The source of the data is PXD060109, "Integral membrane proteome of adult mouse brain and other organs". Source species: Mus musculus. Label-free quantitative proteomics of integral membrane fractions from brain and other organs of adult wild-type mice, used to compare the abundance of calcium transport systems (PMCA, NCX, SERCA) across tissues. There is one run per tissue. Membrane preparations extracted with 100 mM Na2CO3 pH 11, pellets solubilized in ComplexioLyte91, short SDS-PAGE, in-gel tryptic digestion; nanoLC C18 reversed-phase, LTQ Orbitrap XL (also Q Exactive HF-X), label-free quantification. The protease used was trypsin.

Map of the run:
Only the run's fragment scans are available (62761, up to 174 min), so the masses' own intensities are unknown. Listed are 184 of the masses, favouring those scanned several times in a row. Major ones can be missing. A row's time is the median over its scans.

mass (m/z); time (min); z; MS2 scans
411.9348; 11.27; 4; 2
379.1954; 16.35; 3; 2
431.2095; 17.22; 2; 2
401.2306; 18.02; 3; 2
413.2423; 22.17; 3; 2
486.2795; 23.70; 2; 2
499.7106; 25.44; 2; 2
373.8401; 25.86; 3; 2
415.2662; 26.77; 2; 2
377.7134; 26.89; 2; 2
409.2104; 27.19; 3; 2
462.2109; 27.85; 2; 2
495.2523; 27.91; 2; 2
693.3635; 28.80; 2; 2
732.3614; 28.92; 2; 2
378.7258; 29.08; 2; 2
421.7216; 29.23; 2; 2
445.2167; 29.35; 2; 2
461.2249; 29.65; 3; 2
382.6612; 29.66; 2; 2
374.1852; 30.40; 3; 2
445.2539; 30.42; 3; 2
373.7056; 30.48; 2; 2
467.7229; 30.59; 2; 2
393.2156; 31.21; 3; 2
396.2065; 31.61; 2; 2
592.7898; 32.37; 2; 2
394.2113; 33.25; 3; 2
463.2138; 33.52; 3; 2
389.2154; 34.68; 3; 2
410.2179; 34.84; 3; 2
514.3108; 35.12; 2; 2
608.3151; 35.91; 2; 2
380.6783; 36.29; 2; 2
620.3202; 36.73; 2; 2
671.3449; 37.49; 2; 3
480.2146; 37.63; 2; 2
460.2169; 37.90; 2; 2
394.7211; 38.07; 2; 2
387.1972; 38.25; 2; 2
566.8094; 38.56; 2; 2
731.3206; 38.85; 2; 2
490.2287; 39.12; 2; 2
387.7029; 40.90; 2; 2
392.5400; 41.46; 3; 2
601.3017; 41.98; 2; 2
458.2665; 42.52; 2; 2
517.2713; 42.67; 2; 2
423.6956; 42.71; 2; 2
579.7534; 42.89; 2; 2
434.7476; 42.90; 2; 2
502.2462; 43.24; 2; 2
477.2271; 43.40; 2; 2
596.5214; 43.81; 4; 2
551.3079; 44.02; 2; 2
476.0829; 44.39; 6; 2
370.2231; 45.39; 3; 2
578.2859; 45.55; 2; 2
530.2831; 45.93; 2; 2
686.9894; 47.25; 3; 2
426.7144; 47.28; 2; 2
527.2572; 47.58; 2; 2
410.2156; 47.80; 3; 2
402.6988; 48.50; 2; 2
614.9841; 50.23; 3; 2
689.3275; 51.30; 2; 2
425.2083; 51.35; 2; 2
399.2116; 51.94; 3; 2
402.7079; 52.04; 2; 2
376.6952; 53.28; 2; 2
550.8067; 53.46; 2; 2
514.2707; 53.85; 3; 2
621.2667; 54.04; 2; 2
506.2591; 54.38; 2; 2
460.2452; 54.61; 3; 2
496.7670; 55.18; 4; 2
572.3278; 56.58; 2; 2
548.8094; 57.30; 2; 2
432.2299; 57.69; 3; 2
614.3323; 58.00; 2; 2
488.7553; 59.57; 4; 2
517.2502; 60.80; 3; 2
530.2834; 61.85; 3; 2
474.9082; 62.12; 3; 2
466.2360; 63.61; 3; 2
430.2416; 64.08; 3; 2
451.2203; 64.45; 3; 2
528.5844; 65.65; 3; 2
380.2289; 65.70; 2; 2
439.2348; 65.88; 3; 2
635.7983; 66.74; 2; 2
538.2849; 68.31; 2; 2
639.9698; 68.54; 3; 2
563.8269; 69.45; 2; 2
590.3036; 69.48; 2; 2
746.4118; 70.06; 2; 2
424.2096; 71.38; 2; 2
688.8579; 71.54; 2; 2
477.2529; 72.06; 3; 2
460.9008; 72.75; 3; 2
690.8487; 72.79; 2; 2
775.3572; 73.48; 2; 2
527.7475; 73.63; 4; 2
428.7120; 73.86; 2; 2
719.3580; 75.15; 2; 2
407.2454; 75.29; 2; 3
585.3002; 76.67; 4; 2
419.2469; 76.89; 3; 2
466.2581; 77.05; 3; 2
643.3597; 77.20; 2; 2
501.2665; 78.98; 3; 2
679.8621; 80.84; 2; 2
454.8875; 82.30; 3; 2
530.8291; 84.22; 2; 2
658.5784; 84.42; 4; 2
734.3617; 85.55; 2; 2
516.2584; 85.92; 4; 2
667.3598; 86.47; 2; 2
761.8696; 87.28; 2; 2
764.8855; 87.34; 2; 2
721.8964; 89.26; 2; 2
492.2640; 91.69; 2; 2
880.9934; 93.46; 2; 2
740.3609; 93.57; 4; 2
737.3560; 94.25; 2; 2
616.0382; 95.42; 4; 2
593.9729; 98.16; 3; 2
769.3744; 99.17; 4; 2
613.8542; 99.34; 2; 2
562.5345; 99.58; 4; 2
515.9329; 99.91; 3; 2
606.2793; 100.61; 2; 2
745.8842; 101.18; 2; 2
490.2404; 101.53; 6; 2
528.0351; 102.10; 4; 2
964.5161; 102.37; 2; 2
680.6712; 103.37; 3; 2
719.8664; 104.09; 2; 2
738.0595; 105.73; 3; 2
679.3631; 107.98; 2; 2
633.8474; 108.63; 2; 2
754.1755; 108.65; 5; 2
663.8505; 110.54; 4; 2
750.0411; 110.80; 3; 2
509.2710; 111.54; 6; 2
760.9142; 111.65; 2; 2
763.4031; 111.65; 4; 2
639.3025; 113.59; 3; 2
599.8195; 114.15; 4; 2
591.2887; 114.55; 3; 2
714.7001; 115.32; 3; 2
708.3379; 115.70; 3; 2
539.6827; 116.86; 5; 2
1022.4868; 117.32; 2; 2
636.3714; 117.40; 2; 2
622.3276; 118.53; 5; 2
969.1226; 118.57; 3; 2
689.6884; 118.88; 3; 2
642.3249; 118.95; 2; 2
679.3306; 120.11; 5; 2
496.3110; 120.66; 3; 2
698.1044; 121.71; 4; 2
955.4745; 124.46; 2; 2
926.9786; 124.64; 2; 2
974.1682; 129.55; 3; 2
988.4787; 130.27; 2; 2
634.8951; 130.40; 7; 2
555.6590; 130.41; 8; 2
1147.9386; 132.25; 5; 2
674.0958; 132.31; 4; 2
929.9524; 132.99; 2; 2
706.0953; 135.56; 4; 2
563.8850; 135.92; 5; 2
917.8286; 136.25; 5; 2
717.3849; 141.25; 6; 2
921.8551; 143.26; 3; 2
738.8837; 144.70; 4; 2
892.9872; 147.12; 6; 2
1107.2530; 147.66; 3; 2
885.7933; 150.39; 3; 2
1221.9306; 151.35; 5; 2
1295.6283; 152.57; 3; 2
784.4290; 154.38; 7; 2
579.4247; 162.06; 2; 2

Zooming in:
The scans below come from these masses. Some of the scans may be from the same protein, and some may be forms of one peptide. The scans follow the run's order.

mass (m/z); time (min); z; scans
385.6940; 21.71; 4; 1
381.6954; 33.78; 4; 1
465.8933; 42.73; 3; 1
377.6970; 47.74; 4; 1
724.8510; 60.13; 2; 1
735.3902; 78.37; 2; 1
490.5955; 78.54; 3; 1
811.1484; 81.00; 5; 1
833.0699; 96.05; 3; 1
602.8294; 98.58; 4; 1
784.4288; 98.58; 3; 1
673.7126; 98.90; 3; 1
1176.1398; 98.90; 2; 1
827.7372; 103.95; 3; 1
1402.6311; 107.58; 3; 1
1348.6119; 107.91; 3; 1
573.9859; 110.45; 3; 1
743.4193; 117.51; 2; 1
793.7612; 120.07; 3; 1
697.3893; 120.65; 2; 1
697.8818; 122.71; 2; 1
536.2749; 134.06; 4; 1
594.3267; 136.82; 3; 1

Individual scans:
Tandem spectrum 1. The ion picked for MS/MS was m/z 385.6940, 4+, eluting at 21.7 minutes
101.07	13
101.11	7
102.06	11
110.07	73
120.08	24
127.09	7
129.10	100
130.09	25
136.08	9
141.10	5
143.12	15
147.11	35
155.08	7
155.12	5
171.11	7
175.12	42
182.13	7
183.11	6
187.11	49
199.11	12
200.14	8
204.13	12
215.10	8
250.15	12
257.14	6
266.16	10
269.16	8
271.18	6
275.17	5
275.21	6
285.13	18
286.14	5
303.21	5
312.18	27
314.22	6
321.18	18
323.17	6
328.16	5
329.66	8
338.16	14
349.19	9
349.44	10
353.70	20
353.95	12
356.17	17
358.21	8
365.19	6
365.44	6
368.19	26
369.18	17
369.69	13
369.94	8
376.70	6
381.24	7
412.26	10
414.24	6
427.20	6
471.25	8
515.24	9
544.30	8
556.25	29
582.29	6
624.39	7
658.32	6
Fragment annotation: Imm-K 101.11, Imm-E 102.06, Imm-H 110.07, Imm-F 120.08, y1-18 129.10, y1-17 130.09, y1 147.11, a2 257.14, y2 275.21, b2 285.13, b3-18 338.16, b3 356.17, p-64^4+ 369.69, p-64^4+ 13C 369.94, y6^2+ 381.24, y3 412.26
Likeliest peptide: HFAM(+15.99)EM(+15.99)HIVHKK
Match confidence: very high
From: Carbonic anhydrase 4 (Ca4, Q64444)

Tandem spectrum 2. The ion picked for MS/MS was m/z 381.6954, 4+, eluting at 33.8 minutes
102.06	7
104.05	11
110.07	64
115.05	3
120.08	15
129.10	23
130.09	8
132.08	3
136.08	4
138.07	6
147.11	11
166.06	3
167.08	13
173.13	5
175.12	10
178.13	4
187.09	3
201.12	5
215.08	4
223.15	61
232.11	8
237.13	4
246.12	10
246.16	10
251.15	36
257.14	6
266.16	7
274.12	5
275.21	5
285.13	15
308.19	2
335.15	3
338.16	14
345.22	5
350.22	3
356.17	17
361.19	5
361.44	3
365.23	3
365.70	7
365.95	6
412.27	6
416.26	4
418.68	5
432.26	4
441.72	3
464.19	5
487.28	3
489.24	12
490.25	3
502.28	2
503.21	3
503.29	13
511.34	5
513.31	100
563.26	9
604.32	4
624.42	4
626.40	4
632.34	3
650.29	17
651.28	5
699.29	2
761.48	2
Compared with scan 1, the neutral mass is about 15.99 Da lighter. The peaks in common include scan 1's b2, b3, y1, y2 and y3.
Fragment annotation: Imm-E 102.06, Imm-M 104.05, Imm-H 110.07, Imm-F 120.08, y1-18 129.10, y1-17 130.09, y1 147.11, a2 257.14, y2 275.21, b2 285.13, b3-18 338.16, int(HIV) 350.22, b3 356.17, int(VHK) 365.23, p-64^4+ 365.70, p-64^4+ 13C 365.95, y3 412.27, int(HIVH) 487.28, y8-18^2+ 502.28, b4 503.21, y4 511.34, y5 624.42, b6-64 699.29, y6 761.48
Likeliest peptide: HFAM(+15.99)EMHIVHKK
Match confidence: moderate
Alternatives: HFAMEM(+15.99)HIVHKK, very low
Too few site-determining ions to place the modification firmly.
From: Carbonic anhydrase 4 (Ca4, Q64444)

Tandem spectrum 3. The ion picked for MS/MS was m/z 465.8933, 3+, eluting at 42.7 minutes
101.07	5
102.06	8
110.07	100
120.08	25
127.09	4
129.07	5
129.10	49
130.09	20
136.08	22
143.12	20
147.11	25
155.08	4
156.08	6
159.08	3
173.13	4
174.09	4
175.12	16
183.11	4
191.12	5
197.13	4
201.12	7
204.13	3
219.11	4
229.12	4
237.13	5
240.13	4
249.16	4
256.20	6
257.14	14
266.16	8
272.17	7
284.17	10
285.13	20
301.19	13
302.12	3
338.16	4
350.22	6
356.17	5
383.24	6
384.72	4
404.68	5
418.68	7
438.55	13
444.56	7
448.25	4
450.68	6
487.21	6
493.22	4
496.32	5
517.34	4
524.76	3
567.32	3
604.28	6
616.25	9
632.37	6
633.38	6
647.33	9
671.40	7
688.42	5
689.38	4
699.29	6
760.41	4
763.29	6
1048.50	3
Against scan 1, this peptide measures about 144.09 Da lighter. Shared peaks include that scan's b2, b3 and y1.
Fragment annotation: Imm-E 102.06, Imm-H 110.07, Imm-F 120.08, y1-18 129.10, y1-17 130.09, y1 147.11, int(FA-28) 191.12, int(FA) 219.11, int(VH) 237.13, a2 257.14, y2-18 266.16, y2 284.17, b2 285.13, b3-18 338.16, int(HIV) 350.22, b3 356.17, y3 383.24, p-64^3+ 444.56, b7^2+ 450.68, b4 487.21, y4 496.32, b5 616.25, y5 633.38, b6-64 699.29, b6 763.29, b9-64 1048.50
Likeliest peptide: HFAMEM(+15.99)HIVHK
Match confidence: very high
From: Carbonic anhydrase 4 (Ca4, Q64444)

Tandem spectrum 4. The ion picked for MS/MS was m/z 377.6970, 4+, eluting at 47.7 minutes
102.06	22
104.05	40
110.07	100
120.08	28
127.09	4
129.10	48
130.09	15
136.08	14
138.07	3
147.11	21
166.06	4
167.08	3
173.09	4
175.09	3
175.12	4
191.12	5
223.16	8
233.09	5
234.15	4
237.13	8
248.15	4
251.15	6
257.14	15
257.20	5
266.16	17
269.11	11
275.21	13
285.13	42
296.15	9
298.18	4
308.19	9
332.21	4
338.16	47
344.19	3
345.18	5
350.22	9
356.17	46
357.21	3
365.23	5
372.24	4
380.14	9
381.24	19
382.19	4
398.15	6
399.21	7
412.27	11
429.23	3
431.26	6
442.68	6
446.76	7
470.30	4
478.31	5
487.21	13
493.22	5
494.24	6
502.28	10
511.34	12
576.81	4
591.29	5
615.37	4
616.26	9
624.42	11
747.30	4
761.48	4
Against scan 1, this peptide measures about 31.99 Da lighter. Recurring here: that scan's b2, b3, y1, y2, y3 and y6^2+.
Fragment annotation: Imm-E 102.06, Imm-M 104.05, Imm-H 110.07, Imm-F 120.08, y1-18 129.10, y1-17 130.09, y1 147.11, int(HI-28) 223.16, int(VH) 237.13, int(HI) 251.15, a2 257.14, y2-18 257.20, int(HK) 266.16, int(MH) 269.11, y2 275.21, b2 285.13, y7^3+ 298.18, b3-18 338.16, int(HIV) 350.22, b3 356.17, int(VHK) 365.23, int(EMH-18) 380.14, y6^2+ 381.24, int(MHI) 382.19, int(EMH) 398.15, y3 412.27, b7^2+ 442.68, y7^2+ 446.76, int(IVHK) 478.31, b4 487.21, y8-18^2+ 502.28, y9^2+ 576.81, b5 616.26, y5 624.42, b6 747.30, y6 761.48
Likeliest peptide: HFAMEMHIVHKK
Match confidence: very high
From: Carbonic anhydrase 4 (Ca4, Q64444)

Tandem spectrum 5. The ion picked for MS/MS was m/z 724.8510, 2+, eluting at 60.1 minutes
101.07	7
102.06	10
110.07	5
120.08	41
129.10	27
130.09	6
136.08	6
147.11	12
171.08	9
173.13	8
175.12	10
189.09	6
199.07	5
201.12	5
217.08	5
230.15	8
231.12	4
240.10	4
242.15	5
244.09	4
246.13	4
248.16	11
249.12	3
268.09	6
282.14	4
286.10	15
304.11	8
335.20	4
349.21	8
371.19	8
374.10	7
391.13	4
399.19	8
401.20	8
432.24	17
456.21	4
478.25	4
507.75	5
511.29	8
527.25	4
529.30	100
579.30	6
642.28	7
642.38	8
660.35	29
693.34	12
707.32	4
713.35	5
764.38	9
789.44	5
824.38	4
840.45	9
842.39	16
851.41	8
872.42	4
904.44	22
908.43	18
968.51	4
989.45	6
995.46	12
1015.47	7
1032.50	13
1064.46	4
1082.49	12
Fragment annotation: Imm-Q 101.07, a1 102.06, y1-18 129.10, y1-17 130.09, y1 147.11, int(SL-28) 173.13, a2 189.09, b2-18 199.07, int(SL) 201.12, b2 217.08, y2-18 230.15, int(LQ) 242.15, int(QD) 244.09, y2 248.16, int(PPS) 282.14, b3-18 286.10, b3 304.11, y3 335.20, int(QDM(+15.99)) 391.13, b4-18 399.19, y4 432.24, y9-18^2+ 507.75, y5-18 511.29, b5-18 527.25, y5 529.30, y6 642.38, y8-64 840.45, y8 904.44, y9-64 968.51, y9-17 1015.47, y9 1032.50
Likeliest peptide: ESSLQDM(+15.99)LPPSTK
Match confidence: very high
From: Carbonic anhydrase 4 (Ca4, Q64444)

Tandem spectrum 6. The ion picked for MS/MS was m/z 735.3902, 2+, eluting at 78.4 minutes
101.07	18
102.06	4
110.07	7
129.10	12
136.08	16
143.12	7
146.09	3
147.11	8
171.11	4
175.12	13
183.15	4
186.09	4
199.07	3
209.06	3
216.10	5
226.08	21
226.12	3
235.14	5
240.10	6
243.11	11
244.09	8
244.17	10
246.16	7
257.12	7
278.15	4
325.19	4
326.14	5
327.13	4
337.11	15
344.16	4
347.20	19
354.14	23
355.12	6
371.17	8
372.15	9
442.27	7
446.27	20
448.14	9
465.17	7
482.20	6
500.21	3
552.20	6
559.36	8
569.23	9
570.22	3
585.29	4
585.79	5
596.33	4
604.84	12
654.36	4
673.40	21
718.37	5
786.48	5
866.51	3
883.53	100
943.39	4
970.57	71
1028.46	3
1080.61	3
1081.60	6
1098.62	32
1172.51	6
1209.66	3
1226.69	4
Fragment annotation: Imm-Q 101.07, a1 102.06, y1 175.12, a2 216.10, b2-18 226.08, int(NQ) 243.11, b2 244.09, y2 246.16, int(QQ) 257.12, int(PIN) 325.19, a3 344.16, y3 347.20, b3-18 354.14, b3-17 355.12, int(NQQ) 371.17, b3 372.15, y8^2+ 442.27, y4 446.27, b4-18 482.20, b4 500.21, y5 559.36, b5-18 569.23, b5-17 570.22, y11-18^2+ 604.84, y6 673.40, y7 786.48, y8-17 866.51, y8 883.53, y9 970.57, y10-18 1080.61, y10-17 1081.60, y10 1098.62, y11-17 1209.66, y11 1226.69
Likeliest peptide: ENQQSPINIVTAR
Match confidence: very high
From: Carbonic anhydrase 4 (Ca4, Q64444)

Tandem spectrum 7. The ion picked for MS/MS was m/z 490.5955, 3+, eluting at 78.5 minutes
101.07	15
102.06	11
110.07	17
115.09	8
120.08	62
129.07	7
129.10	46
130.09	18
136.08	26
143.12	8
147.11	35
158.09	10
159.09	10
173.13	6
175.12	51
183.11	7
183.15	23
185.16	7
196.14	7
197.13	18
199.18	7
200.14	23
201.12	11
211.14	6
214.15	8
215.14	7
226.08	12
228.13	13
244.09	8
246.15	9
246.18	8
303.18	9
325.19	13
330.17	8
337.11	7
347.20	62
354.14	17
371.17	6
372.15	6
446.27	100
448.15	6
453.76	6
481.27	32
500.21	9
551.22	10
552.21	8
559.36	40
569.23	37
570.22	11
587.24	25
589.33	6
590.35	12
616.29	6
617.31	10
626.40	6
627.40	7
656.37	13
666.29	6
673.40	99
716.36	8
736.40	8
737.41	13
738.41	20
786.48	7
The same neutral mass as scan 6, in a different charge state and at about the same time. The peaks in common include scan 6's b4, y1, y2, y3, y4, y5, y6 and y7.
Fragment annotation: Imm-Q 101.07, a1 102.06, y1-17 158.09, int(VT-28) 173.13, y1 175.12, int(VT-18) 183.11, int(PI-28) 183.15, int(IN-28) 200.14, int(VT) 201.12, int(PI) 211.14, b2-18 226.08, int(IN) 228.13, b2 244.09, y2 246.15, int(PIN) 325.19, y3-17 330.17, y3 347.20, b3-18 354.14, int(NQQ) 371.17, b3 372.15, y4 446.27, b4 500.21, y5 559.36, b5-18 569.23, b5 587.24, y6-17 656.37, b6-18 666.29, y6 673.40, y7 786.48
Likeliest peptide: ENQQSPINIVTAR
Match confidence: very high
From: Carbonic anhydrase 4 (Ca4, Q64444)

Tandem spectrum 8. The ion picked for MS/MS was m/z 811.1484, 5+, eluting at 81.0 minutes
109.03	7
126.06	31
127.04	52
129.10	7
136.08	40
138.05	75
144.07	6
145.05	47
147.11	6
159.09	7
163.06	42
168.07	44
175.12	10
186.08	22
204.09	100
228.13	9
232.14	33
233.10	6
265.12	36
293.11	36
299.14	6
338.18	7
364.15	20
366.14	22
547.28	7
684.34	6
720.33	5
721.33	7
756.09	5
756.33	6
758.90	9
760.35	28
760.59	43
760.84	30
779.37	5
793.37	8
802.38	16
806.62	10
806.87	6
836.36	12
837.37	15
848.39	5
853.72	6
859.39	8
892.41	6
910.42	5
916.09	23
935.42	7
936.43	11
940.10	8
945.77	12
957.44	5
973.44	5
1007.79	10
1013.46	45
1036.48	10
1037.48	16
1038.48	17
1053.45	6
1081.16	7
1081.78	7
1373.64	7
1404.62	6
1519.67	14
Fragment annotation: Imm-Y 136.08, ox HexNAc fragment 138.05, ox HexNAc fragment 144.07, Imm-W 159.09, ox HexNAc-2H2O 168.07, y1 175.12, ox HexNAc-H2O 186.08, ox HexNAc 204.09, int(VQ) 228.13, y2 232.14, a2 265.12, b2 293.11, int(HSI) 338.18, b3 364.15, ox HexHexNAc 366.14, y5 547.28, y6 684.34, Y1^4+ 760.35, y23^3+ 848.39, Y0^3+ 945.77, y9 957.44, Y1^3+ 1013.46, Y2^3+ 1081.16, Y1^2+ 1519.67
Likeliest peptide: YEAVQLHLHWSNGNDN(+1216.42)GSEHSIDGR
Match confidence: high
From: Carbonic anhydrase 4 (Ca4, Q64444)

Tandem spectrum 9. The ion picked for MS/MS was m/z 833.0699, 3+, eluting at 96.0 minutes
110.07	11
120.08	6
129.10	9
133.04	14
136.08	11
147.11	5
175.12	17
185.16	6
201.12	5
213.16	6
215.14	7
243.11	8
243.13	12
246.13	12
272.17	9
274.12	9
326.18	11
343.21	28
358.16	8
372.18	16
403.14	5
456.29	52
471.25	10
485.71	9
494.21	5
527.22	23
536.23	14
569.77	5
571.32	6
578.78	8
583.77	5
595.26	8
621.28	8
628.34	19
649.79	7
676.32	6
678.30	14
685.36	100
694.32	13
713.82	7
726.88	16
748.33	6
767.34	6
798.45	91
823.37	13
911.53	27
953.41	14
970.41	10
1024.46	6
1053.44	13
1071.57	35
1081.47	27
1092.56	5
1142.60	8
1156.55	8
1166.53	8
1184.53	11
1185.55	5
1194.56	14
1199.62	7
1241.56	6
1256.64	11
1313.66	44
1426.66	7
Fragment annotation: Imm-H 110.07, Imm-C(cam) 133.04, y1 175.12, int(TV) 201.12, int(TL) 215.14, int(NQ) 243.11, int(C(+57.02)I-28) 246.13, int(C(+57.02)I) 274.12, y3-17 326.18, y3 343.21, y4 456.29, b8^2+ 485.71, b4 494.21, b9-18^2+ 527.22, b9^2+ 536.23, y5 571.32, b10-18^2+ 583.77, b5 595.26, b11^2+ 621.28, y6 628.34, b12^2+ 649.79, b6-18 676.32, b13^2+ 678.30, y7 685.36, b6 694.32, b14^2+ 713.82, y8 798.45, b7 823.37, y9 911.53, b8 970.41, b9-18 1053.44, y10 1071.57, y11 1142.60, b10-18 1166.53, b10 1184.53, y12 1199.62, b11 1241.56, y13 1256.64, y14 1313.66, b14 1426.66
Likeliest peptide: NNQHTVEM(+15.99)TLGGGAC(+57.02)IIGGDLPAR
Match confidence: very high
From: Carbonic anhydrase 4 (Ca4, Q64444)

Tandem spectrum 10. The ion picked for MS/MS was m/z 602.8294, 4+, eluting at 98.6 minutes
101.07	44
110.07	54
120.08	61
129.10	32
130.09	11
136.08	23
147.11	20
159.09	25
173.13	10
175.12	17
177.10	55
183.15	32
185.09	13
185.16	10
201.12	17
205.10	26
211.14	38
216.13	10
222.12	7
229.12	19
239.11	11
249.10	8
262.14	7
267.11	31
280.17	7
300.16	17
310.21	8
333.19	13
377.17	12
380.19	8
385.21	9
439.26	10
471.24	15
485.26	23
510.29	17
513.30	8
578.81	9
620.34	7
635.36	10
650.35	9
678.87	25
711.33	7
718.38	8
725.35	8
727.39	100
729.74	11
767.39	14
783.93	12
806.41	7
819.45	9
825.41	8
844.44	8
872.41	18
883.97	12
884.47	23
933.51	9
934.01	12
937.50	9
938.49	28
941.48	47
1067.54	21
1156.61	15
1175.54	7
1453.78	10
Fragment annotation: Imm-Q 101.07, Imm-H 110.07, Imm-F 120.08, int(SI-28) 173.13, y1 175.12, a2 177.10, int(PL-28) 183.15, int(PS) 185.09, int(SI) 201.12, b2 205.10, int(PL) 211.14, int(SK) 216.13, int(VE) 229.12, int(VEA) 300.16, int(PLV) 310.21, int(STST) 377.17, int(PSIS) 385.21, int(PLVE) 439.26, y8^2+ 471.24, y13^3+ 485.26, int(PLVEA) 510.29, int(PSISK) 513.30, y10^2+ 578.81, y11^2+ 635.36, y6 650.35, y12^2+ 678.87, y13-18^2+ 718.38, y13^2+ 727.39, y14^2+ 783.93, y15^2+ 819.45, b8-17 825.41, y7 844.44, y16^2+ 883.97, y16^2+ 13C 884.47, y17^2+ 933.51, y17^2+ 13C 934.01, b9-17 938.49, y8 941.48, y10 1156.61, y13 1453.78
Likeliest peptide: GFQPLVEALPSISKPH(+57.02)STSTVR
Match confidence: moderate
From: Carbonic anhydrase 4 (Ca4, Q64444), if the peptide is right

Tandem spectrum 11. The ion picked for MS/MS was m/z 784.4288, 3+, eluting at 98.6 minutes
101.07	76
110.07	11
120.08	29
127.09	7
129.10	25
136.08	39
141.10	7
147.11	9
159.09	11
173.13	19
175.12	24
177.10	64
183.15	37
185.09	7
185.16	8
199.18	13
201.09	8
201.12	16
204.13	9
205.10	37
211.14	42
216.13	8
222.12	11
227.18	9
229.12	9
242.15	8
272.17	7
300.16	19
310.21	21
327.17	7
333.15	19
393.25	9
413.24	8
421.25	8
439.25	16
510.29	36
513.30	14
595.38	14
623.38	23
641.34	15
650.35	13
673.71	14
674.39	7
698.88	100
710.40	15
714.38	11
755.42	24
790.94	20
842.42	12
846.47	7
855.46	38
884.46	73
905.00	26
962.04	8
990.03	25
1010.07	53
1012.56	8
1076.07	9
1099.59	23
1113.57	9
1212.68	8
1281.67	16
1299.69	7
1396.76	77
Fragment annotation: Imm-Q 101.07, Imm-H 110.07, Imm-F 120.08, int(SI-28) 173.13, y1 175.12, a2 177.10, int(PL-28) 183.15, int(PS) 185.09, int(EA) 201.09, int(SI) 201.12, b2 205.10, int(PL) 211.14, int(SK) 216.13, int(VE) 229.12, int(VEA) 300.16, int(PLV) 310.21, b3 333.15, int(LVEA) 413.24, int(PLVE) 439.25, int(PLVEA) 510.29, int(PSISK) 513.30, int(PLVEAL) 623.38, y6 650.35, y19^3+ 673.71, y13^2+ 698.88, y14^2+ 755.42, y15^2+ 790.94, y16^2+ 855.46, y8 884.46, y17^2+ 905.00, y19^2+ 1010.07, y9 1012.56, y10 1099.59, y11 1212.68, y12 1299.69, y13 1396.76
Likeliest peptide: GFQPLVEALPSISKPHSTSTVR
Match confidence: very high
From: Carbonic anhydrase 4 (Ca4, Q64444)

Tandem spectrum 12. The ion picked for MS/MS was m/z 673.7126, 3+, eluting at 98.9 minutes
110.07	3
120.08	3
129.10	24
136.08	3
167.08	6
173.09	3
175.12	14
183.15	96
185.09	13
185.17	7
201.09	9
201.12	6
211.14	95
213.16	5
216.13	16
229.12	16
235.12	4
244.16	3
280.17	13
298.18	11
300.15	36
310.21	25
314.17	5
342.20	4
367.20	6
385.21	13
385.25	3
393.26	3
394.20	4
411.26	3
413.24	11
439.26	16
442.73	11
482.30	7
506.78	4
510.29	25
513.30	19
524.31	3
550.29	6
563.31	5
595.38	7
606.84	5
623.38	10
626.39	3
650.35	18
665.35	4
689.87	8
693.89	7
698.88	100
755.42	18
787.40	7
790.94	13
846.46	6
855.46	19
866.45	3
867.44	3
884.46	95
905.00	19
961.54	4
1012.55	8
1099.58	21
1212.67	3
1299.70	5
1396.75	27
Relative to scan 11, the neutral mass is about 332.15 Da lighter. The peaks in common include scan 11's y11, y12, y13, y13^2+, y14^2+, y15^2+, y16^2+ and y17^2+.
Fragment annotation: Imm-H 110.07, int(PS-18) 167.08, int(EA-28) 173.09, y1 175.12, a2 183.15, int(PS) 185.09, int(LV-28) 185.17, int(EA) 201.09, int(SI) 201.12, b2 211.14, int(LV) 213.16, int(SK) 216.13, int(VE) 229.12, int(PH) 235.12, int(LPS-18) 280.17, int(LPS) 298.18, int(VEA) 300.15, b3 310.21, int(EAL) 314.17, int(LVE) 342.20, int(PSIS) 385.21, y7^2+ 394.20, a4 411.26, int(LVEA) 413.24, b4 439.26, y8^2+ 442.73, a5 482.30, y9^2+ 506.78, b5 510.29, int(PSISK) 513.30, y10^2+ 550.29, y5 563.31, a6 595.38, y11^2+ 606.84, b6 623.38, y6 650.35, y13-18^2+ 689.87, y13^2+ 698.88, y14^2+ 755.42, y7 787.40, y15^2+ 790.94, y16-18^2+ 846.46, y16^2+ 855.46, y8-18 866.45, y8 884.46, y17^2+ 905.00, y18^2+ 961.54, y9 1012.55, y10 1099.58, y11 1212.67, y12 1299.70, y13 1396.75
Likeliest peptide: PLVEALPSISKPHSTSTVR
Match confidence: very high
From: Carbonic anhydrase 4 (Ca4, Q64444)

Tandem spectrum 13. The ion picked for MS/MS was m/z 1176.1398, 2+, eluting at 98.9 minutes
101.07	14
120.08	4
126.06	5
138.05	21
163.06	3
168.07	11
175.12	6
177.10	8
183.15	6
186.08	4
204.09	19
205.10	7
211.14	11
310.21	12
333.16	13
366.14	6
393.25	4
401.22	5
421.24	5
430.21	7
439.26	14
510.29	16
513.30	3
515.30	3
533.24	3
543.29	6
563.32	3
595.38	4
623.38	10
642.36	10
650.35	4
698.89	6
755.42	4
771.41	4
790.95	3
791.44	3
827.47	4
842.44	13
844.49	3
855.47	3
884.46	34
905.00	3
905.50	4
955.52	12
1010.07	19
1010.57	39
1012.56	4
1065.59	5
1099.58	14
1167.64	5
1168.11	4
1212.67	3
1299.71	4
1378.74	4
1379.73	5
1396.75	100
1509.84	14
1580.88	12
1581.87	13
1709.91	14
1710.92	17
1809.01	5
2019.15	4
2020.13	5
Same neutral mass as scan 11, in a different charge state and at about the same time. The peaks in common include scan 11's y12, y13, y13^2+, y14^2+, y15^2+, y16^2+, y17^2+ and y19^2+.
Fragment annotation: Imm-Q 101.07, Imm-F 120.08, y1 175.12, a2 177.10, int(PL-28) 183.15, b2 205.10, int(PL) 211.14, int(PLV) 310.21, b3 333.16, b4 430.21, int(PLVE) 439.26, int(PLVEA) 510.29, int(PSISK) 513.30, a5 515.30, b5 543.29, y5 563.32, int(PLVEAL) 623.38, b6 642.36, y6 650.35, y13^2+ 698.89, y14^2+ 755.42, b7 771.41, y15^2+ 790.95, y15^2+ 13C 791.44, b8 842.44, y16^2+ 855.47, y8 884.46, y17^2+ 905.00, y17^2+ 13C 905.50, b9 955.52, y19^2+ 1010.07, y19^2+ 13C 1010.57, y9 1012.56, y20-17^2+ 1065.59, y10 1099.58, p-17^2+ 1167.64, y11 1212.67, y12 1299.71, y13-18 1378.74, y13-17 1379.73, y13 1396.75, y14 1509.84, y15 1580.88, y15 13C 1581.87, y16 1709.91, y16 13C 1710.92, y17 1809.01, y19 2019.15
Likeliest peptide: GFQPLVEALPSISKPHSTSTVR
Match confidence: very high
From: Carbonic anhydrase 4 (Ca4, Q64444)

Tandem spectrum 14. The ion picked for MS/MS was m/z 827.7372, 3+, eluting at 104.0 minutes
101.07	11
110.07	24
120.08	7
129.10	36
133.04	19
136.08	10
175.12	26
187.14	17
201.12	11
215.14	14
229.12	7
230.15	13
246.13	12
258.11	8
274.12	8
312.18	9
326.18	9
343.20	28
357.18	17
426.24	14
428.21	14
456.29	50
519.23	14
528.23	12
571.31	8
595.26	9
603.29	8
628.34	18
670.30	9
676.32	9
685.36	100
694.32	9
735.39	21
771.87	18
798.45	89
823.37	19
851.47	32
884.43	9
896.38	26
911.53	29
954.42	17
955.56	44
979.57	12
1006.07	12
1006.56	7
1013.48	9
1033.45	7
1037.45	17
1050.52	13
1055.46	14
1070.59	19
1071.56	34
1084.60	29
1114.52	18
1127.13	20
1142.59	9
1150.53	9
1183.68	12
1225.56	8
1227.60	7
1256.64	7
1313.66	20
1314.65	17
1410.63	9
Against scan 9, this peptide measures about 16.00 Da lighter. Recurring here: that scan's y6, y7, y8, y9, y10, y11, y13 and y14. Moved by the same mass, divided by the ion's charge: scan 9's b8 to 954.42, b9^2+ to 528.23, b11 to 1225.56, b13^2+ to 670.30, b14 to 1410.63.
Fragment annotation: Imm-Q 101.07, Imm-H 110.07, Imm-C(cam) 133.04, y1 175.12, int(TL-28) 187.14, int(TV) 201.12, int(TL) 215.14, int(VE) 229.12, int(C(+57.02)I-28) 246.13, int(C(+57.02)I) 274.12, y3-17 326.18, y3 343.20, y4 456.29, b9-18^2+ 519.23, b9^2+ 528.23, y5 571.31, b5 595.26, y6 628.34, b13^2+ 670.30, b6-18 676.32, y7 685.36, b6 694.32, y8 798.45, b7 823.37, y9 911.53, b8 954.42, b20^2+ 1013.48, b9-18 1037.45, b9 1055.46, y10 1071.56, y11 1142.59, b10-18 1150.53, b11 1225.56, y13 1256.64, y14 1313.66, b14 1410.63
Likeliest peptide: NNQHTVEMTLGGGAC(+57.02)IIGGDLPAR
Match confidence: very high
From: Carbonic anhydrase 4 (Ca4, Q64444)

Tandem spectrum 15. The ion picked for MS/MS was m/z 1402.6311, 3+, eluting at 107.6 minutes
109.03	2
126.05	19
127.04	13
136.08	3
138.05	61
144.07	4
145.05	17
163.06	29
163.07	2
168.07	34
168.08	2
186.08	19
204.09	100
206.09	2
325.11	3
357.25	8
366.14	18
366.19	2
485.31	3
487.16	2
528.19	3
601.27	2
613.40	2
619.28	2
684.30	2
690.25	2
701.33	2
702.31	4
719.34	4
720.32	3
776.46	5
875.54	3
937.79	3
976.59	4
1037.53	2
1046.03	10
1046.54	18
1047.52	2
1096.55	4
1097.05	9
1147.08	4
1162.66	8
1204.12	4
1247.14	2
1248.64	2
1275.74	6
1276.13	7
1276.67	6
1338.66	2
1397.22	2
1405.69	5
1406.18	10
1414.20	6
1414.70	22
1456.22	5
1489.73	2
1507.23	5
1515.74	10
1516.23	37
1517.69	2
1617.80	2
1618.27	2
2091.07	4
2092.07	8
Fragment annotation: Imm-Y 136.08, ox HexNAc fragment 138.05, ox HexNAc fragment 144.07, ox HexNAc-2H2O 168.07, ox HexNAc-H2O 186.08, ox HexNAc 204.09, y3 357.25, ox HexHexNAc 366.14, y4 485.31, int(PNC(+57.02)D) 487.16, ox Hex2HexNAc 528.19, y5 613.40, b6-17 619.28, b7-18 719.34, b7-17 720.32, y6 776.46, y7 875.54, y8 976.59, y17-17^2+ 1037.53, y17^2+ 1046.03, y17^2+ 13C 1046.54, y18^2+ 1096.55, y18^2+ 13C 1097.05, y19^2+ 1147.08, y9 1162.66, y21^2+ 1247.14, y10 1275.74, Y0^2+ 1414.20, Y1^2+ 1515.74, y17 2091.07, y17 13C 2092.07
Likeliest peptide: YN(+1378.48)GSLTTPNC(+57.02)DETVIWTVYKQPIK
Match confidence: high
From: Carbonic anhydrase 4 (Ca4, Q64444)

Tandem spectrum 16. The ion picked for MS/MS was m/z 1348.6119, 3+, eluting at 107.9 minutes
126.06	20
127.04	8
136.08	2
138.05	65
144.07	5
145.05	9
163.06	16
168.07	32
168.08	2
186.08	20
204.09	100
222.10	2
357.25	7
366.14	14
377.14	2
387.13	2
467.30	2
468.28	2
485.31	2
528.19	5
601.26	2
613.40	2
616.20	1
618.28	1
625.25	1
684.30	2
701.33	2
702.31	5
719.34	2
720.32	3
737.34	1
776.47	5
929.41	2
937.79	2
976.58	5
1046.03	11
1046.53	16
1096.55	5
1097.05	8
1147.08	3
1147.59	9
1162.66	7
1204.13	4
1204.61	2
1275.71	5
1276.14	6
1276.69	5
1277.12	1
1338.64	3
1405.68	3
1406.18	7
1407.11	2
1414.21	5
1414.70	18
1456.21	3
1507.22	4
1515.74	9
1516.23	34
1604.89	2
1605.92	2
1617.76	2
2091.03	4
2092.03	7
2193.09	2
Fragment annotation: Imm-Y 136.08, ox HexNAc fragment 138.05, ox HexNAc fragment 144.07, ox HexNAc-2H2O 168.07, ox HexNAc-H2O 186.08, ox HexNAc 204.09, y3 357.25, ox HexHexNAc 366.14, y4-18 467.30, y4-17 468.28, y4 485.31, ox Hex2HexNAc 528.19, y5 613.40, int(PNC(+57.02)DE) 616.20, b6-18 618.28, b7-18 719.34, b7-17 720.32, b7 737.34, y6 776.47, y8 976.58, y17^2+ 1046.03, y17^2+ 13C 1046.53, y18^2+ 1096.55, y18^2+ 13C 1097.05, y19^2+ 1147.08, y9 1162.66, Y0^2+ 1414.21, Y1^2+ 1515.74, y13 1604.89, y17 2091.03, y17 13C 2092.03
Likeliest peptide: YN(+1216.42)GSLTTPNC(+57.02)DETVIWTVYKQPIK
Match confidence: high
From: Carbonic anhydrase 4 (Ca4, Q64444)

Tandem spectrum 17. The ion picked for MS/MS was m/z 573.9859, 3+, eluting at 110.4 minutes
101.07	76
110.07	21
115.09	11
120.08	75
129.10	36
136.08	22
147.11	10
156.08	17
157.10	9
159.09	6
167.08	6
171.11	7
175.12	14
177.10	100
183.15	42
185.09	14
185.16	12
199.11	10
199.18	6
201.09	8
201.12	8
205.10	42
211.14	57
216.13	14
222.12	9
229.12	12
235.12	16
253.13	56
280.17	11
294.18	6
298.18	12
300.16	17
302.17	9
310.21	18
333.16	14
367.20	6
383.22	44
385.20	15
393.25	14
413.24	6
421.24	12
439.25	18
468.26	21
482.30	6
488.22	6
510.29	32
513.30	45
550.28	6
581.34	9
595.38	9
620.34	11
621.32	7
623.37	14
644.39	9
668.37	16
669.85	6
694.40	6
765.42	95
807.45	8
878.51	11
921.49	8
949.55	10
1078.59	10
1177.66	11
Compared with scan 11, the neutral mass is about 631.33 Da lighter. The peaks in common include scan 11's b2 and b3. Moved by the same mass: that scan's y8 to 253.13 (y2 here), y10 to 468.26 (y4 here), y11 to 581.34 (y5 here), y12 to 668.37 (y6 here), y13 to 765.42 (y7 here).
Fragment annotation: Imm-Q 101.07, Imm-H 110.07, Imm-F 120.08, y1 156.08, int(PS-28) 157.10, int(PS-18) 167.08, a2 177.10, int(PL-28) 183.15, int(PS) 185.09, int(EA) 201.09, int(SI) 201.12, b2 205.10, int(PL) 211.14, int(SK) 216.13, int(VE) 229.12, y2-18 235.12, y2 253.13, int(LPS-18) 280.17, int(LPS) 298.18, int(VEA) 300.16, int(PLV) 310.21, b3 333.16, y7^2+ 383.22, int(PSIS) 385.20, int(LVEA) 413.24, int(PLVE) 439.25, y4 468.26, int(PLVEA) 510.29, int(PSISK) 513.30, y5 581.34, int(PLVEAL) 623.37, y6 668.37, y13^2+ 694.40, y7 765.42, y8 878.51, y9 949.55, y10 1078.59, y11 1177.66
Likeliest peptide: GFQPLVEALPSISKPH
Match confidence: very high
From: Carbonic anhydrase 4 (Ca4, Q64444)

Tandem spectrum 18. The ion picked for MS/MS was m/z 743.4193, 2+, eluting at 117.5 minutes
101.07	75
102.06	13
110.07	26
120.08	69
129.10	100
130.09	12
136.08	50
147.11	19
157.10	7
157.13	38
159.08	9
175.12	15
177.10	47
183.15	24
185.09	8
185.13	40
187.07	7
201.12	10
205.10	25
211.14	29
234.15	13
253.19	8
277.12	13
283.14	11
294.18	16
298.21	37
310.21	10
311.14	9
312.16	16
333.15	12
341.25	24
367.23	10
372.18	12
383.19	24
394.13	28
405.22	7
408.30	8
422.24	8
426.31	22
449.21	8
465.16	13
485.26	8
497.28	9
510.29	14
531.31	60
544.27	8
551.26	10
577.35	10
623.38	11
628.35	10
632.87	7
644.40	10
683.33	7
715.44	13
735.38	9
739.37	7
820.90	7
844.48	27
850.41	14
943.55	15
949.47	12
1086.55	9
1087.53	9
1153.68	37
Relative to scan 17, this peptide measures about 234.11 Da lighter. Shared peaks include that scan's b2 and b3. Moved by the same mass: that scan's y4 to 234.15 (y2 here), y7 to 531.31 (y5 here), y8 to 644.40 (y6 here), y9 to 715.44 (y7 here), y10 to 844.48 (y8 here).
Fragment annotation: Imm-Q 101.07, Imm-E 102.06, Imm-F 120.08, y1-18 129.10, y1-17 130.09, y1 147.11, a2 177.10, b2 205.10, y2 234.15, int(PLV) 310.21, b3 333.15, int(PLVEA) 510.29, y5 531.31, y11^2+ 577.35, int(PLVEAL) 623.38, y6 644.40, y7 715.44, y8 844.48, y9 943.55, y11 1153.68
Likeliest peptide: GFQPLVEALPSISK
Match confidence: very high
From: Carbonic anhydrase 4 (Ca4, Q64444)

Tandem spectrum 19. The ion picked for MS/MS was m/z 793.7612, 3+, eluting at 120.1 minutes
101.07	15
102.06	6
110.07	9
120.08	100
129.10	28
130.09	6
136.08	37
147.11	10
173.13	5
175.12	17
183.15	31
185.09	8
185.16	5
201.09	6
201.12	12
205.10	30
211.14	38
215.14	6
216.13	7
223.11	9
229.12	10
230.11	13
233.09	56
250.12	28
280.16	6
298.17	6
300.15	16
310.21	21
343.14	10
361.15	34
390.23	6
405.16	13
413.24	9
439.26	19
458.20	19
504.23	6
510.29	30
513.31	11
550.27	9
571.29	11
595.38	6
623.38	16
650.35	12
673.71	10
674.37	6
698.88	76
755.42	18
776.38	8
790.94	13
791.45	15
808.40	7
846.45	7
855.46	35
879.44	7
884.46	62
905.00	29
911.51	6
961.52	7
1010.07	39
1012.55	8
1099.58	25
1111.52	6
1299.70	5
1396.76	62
Against scan 13, the neutral mass is about 28.00 Da heavier. Shared peaks include scan 13's y12, y13, y13^2+, y14^2+, y15^2+, y16^2+, y17^2+ and y19^2+. Moved by the same mass: that scan's b2 to 233.09, b3 to 361.15, b4 to 458.20, b5 to 571.29.
Fragment annotation: Imm-Q 101.07, Imm-E 102.06, Imm-H 110.07, Imm-F 120.08, int(SI-28) 173.13, y1 175.12, int(PL-28) 183.15, int(PS) 185.09, int(EA) 201.09, int(SI) 201.12, a2 205.10, int(PL) 211.14, int(SK) 216.13, int(VE) 229.12, b2 233.09, int(LPS-18) 280.16, int(LPS) 298.17, int(VEA) 300.15, int(PLV) 310.21, b3-18 343.14, b3 361.15, int(LVEA) 413.24, int(PLVE) 439.26, b4 458.20, int(PLVEA) 510.29, int(PSISK) 513.31, b5 571.29, int(PLVEAL) 623.38, y6 650.35, y19^3+ 673.71, y13^2+ 698.88, y14^2+ 755.42, y15^2+ 790.94, y15^2+ 13C 791.45, y16-18^2+ 846.45, y16^2+ 855.46, y8 884.46, y17^2+ 905.00, y19^2+ 1010.07, y9 1012.55, y10 1099.58, y12 1299.70, y13 1396.76
Likeliest peptide: (+27.99)-GFQPLVEALPSISKPHSTSTVR
Match confidence: moderate
From: Carbonic anhydrase 4 (Ca4, Q64444), if the peptide is right

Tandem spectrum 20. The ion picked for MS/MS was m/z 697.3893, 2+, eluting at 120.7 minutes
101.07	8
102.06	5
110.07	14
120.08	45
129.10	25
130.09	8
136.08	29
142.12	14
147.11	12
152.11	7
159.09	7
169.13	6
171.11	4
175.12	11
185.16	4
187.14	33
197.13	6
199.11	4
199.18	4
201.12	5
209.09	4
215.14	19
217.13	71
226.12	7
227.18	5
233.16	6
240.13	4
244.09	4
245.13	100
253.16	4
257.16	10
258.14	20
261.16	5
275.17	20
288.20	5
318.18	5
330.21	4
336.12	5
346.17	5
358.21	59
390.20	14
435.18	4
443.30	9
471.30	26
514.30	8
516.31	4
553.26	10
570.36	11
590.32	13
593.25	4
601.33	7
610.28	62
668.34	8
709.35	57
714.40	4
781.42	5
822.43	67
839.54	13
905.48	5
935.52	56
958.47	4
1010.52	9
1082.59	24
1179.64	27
Fragment annotation: Imm-Q 101.07, Imm-F 120.08, y1-18 129.10, y1-17 130.09, Imm-Y 136.08, y1 147.11, int(TP-28) 171.11, a2 187.14, b2-18 197.13, int(TP) 199.11, int(IL-28) 199.18, b2 215.14, int(PF-28) 217.13, int(IL) 227.18, int(FI-28) 233.16, int(DQ) 244.09, int(PF) 245.13, y2-18 257.16, y2-17 258.14, int(FI) 261.16, y2 275.17, int(GYD) 336.12, y6-18^2+ 346.17, int(PFI) 358.21, y3 390.20, int(VGYD) 435.18, int(PFIL) 471.30, y4 553.26, int(PFILV) 570.36, y10^2+ 590.32, y5-17 593.25, y5 610.28, y6 709.35, y7 822.43, y8 935.52, y9 1082.59, y10 1179.64
Likeliest peptide: LTPFILVGYDQK
Match confidence: very high
From: Carbonic anhydrase 4 (Ca4, Q64444)

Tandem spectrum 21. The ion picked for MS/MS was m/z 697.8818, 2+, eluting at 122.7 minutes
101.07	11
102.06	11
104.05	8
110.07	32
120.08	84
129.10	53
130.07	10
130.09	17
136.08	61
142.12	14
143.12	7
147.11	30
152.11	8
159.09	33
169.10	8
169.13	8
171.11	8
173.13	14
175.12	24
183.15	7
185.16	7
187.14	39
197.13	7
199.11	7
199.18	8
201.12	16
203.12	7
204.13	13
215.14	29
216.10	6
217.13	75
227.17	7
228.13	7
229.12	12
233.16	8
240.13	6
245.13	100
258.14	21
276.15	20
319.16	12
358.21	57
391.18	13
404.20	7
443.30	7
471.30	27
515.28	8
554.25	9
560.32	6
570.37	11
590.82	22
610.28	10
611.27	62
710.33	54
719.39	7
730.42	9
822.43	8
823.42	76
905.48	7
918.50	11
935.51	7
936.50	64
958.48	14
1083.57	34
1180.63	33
Compared with scan 20, the neutral mass is about 0.98 Da heavier. Shared peaks include that scan's b2 and y1. Shifted by that mass: scan 20's y2 to 276.15, y3 to 391.18, y4 to 554.25, y5 to 611.27, y6 to 710.33.
Fragment annotation: Imm-F 120.08, y1-18 129.10, y1-17 130.09, Imm-Y 136.08, y1 147.11, int(TP-28) 171.11, a2 187.14, b2-18 197.13, int(TP) 199.11, int(IL-28) 199.18, b2 215.14, int(PF-28) 217.13, int(IL) 227.17, int(PF) 245.13, y2-18 258.14, y2 276.15, int(PFI) 358.21, y3 391.18, int(PFIL) 471.30, y4 554.25, y10^2+ 590.82, y5 611.27, y6 710.33, y7 823.42, y8 936.50, y9 1083.57, y10 1180.63
Likeliest peptide: LTPFILVGYDQ(+0.98)K
Match confidence: very high
From: Carbonic anhydrase 4 (Ca4, Q64444)

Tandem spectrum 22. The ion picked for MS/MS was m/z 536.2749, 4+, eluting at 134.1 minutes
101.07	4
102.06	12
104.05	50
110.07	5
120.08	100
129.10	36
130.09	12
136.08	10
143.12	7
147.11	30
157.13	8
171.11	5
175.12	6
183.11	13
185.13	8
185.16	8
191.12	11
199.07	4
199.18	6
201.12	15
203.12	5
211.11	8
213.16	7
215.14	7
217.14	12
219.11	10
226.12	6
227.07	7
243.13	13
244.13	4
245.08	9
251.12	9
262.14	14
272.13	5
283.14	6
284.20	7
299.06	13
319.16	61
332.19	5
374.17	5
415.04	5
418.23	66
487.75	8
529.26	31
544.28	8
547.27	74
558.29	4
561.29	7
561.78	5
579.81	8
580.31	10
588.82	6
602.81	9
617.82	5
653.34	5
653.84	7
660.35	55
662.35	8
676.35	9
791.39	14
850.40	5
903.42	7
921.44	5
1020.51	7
Fragment annotation: a1 102.06, Imm-M 104.05, Imm-F 120.08, y1-18 129.10, y1-17 130.09, int(AV-28) 143.12, y1 147.11, int(LA-28) 157.13, int(AV) 171.11, int(LA) 185.13, int(VL-28) 185.16, int(FA-28) 191.12, int(VL) 213.16, int(IE-28) 215.14, int(FA) 219.11, b2-18 227.07, int(IE) 243.13, y2-18 244.13, b2 245.08, y2 262.14, int(VGD) 272.13, int(AVL) 284.20, y3 319.16, int(LAF) 332.19, int(MIE) 374.17, y4 418.23, y5-18 529.26, y5 547.27, b10-18^2+ 558.29, b11^2+ 602.81, y6 660.35, b12^2+ 676.35, y7 791.39, b7 850.40, b8-18 903.42, b9 1020.51
Likeliest peptide: EDSKDKFAVLAFMIEVGDK
Match confidence: very high
From: Carbonic anhydrase 4 (Ca4, Q64444)

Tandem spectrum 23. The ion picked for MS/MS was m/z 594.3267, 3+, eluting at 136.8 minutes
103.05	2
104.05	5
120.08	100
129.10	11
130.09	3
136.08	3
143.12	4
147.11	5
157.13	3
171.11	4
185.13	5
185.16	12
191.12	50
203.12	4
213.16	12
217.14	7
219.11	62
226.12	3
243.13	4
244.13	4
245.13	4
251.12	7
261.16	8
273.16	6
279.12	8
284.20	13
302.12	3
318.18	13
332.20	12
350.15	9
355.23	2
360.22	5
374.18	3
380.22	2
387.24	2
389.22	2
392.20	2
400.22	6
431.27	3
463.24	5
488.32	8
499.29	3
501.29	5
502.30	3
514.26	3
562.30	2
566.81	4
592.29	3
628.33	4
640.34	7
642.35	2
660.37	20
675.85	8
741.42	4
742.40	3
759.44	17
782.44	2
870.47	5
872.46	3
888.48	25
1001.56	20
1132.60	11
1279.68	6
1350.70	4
Fragment annotation: Imm-M 104.05, Imm-F 120.08, y1-18 129.10, y1-17 130.09, int(AV-28) 143.12, y1 147.11, int(LA-28) 157.13, int(AV) 171.11, int(LA) 185.13, int(VL-28) 185.16, a2 191.12, int(VL) 213.16, int(MI-28) 217.14, b2 219.11, int(IE) 243.13, y2-17 244.13, int(MI) 245.13, int(FM-28) 251.12, y2 261.16, int(FM) 279.12, int(AVL) 284.20, b3 318.18, int(LAF) 332.20, int(AFM) 350.15, int(AVLA) 355.23, y3 360.22, int(MIE) 374.18, y7^2+ 380.22, int(FMI) 392.20, int(VGDK) 400.22, b4 431.27, int(LAFM) 463.24, y4 488.32, y9^2+ 501.29, b5 502.30, y10^2+ 566.81, y11^2+ 640.34, y6-18 642.35, y6 660.37, y12^2+ 675.85, y7-18 741.42, y7-17 742.40, y7 759.44, y8-18 870.47, y8 888.48, y9 1001.56, y10 1132.60, y11 1279.68, y12 1350.70
Likeliest peptide: FAVLAFMIEVGDKVNK
Match confidence: very high
From: Carbonic anhydrase 4 (Ca4, Q64444)

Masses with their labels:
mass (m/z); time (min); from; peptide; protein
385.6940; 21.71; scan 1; HFAM(+15.99)EM(+15.99)HIVHKK; Ca4
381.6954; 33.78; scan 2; HFAM(+15.99)EMHIVHKK (site uncertain); Ca4
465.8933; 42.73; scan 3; HFAMEM(+15.99)HIVHK; Ca4
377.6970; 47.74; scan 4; HFAMEMHIVHKK; Ca4
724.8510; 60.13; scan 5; ESSLQDM(+15.99)LPPSTK; Ca4
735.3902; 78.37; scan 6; ENQQSPINIVTAR; Ca4
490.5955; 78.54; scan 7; ENQQSPINIVTAR; Ca4
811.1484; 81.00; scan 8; YEAVQLHLHWSNGNDN(+1216.42)GSEHSIDGR; Ca4
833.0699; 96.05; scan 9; NNQHTVEM(+15.99)TLGGGAC(+57.02)IIGGDLPAR; Ca4
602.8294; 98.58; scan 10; GFQPLVEALPSISKPH(+57.02)STSTVR (uncertain); Ca4, if the peptide is right
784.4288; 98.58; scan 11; GFQPLVEALPSISKPHSTSTVR; Ca4
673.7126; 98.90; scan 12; PLVEALPSISKPHSTSTVR; Ca4
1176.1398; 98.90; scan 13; GFQPLVEALPSISKPHSTSTVR; Ca4
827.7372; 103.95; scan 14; NNQHTVEMTLGGGAC(+57.02)IIGGDLPAR; Ca4
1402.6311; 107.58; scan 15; YN(+1378.48)GSLTTPNC(+57.02)DETVIWTVYKQPIK; Ca4
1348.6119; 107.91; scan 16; YN(+1216.42)GSLTTPNC(+57.02)DETVIWTVYKQPIK; Ca4
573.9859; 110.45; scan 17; GFQPLVEALPSISKPH; Ca4
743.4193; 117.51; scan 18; GFQPLVEALPSISK; Ca4
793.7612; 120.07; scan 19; (+27.99)-GFQPLVEALPSISKPHSTSTVR (uncertain); Ca4, if the peptide is right
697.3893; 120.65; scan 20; LTPFILVGYDQK; Ca4
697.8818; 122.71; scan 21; LTPFILVGYDQ(+0.98)K; Ca4
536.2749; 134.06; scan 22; EDSKDKFAVLAFMIEVGDK; Ca4
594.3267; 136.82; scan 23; FAVLAFMIEVGDKVNK; Ca4

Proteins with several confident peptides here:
- Scans 1, 2, 3, 4, 5, 6, 7, 8, 9, 11, 12, 13, 14, 15, 16, 17, 18, 20, 21, 22 and 23: 14 peptides of Carbonic anhydrase 4 (Ca4, Q64444). These scans cover residues 47-59, 66-77, 84-144, 150-206 and 213-236 of its 305 residues. Scans 10 and 19 may belong here too.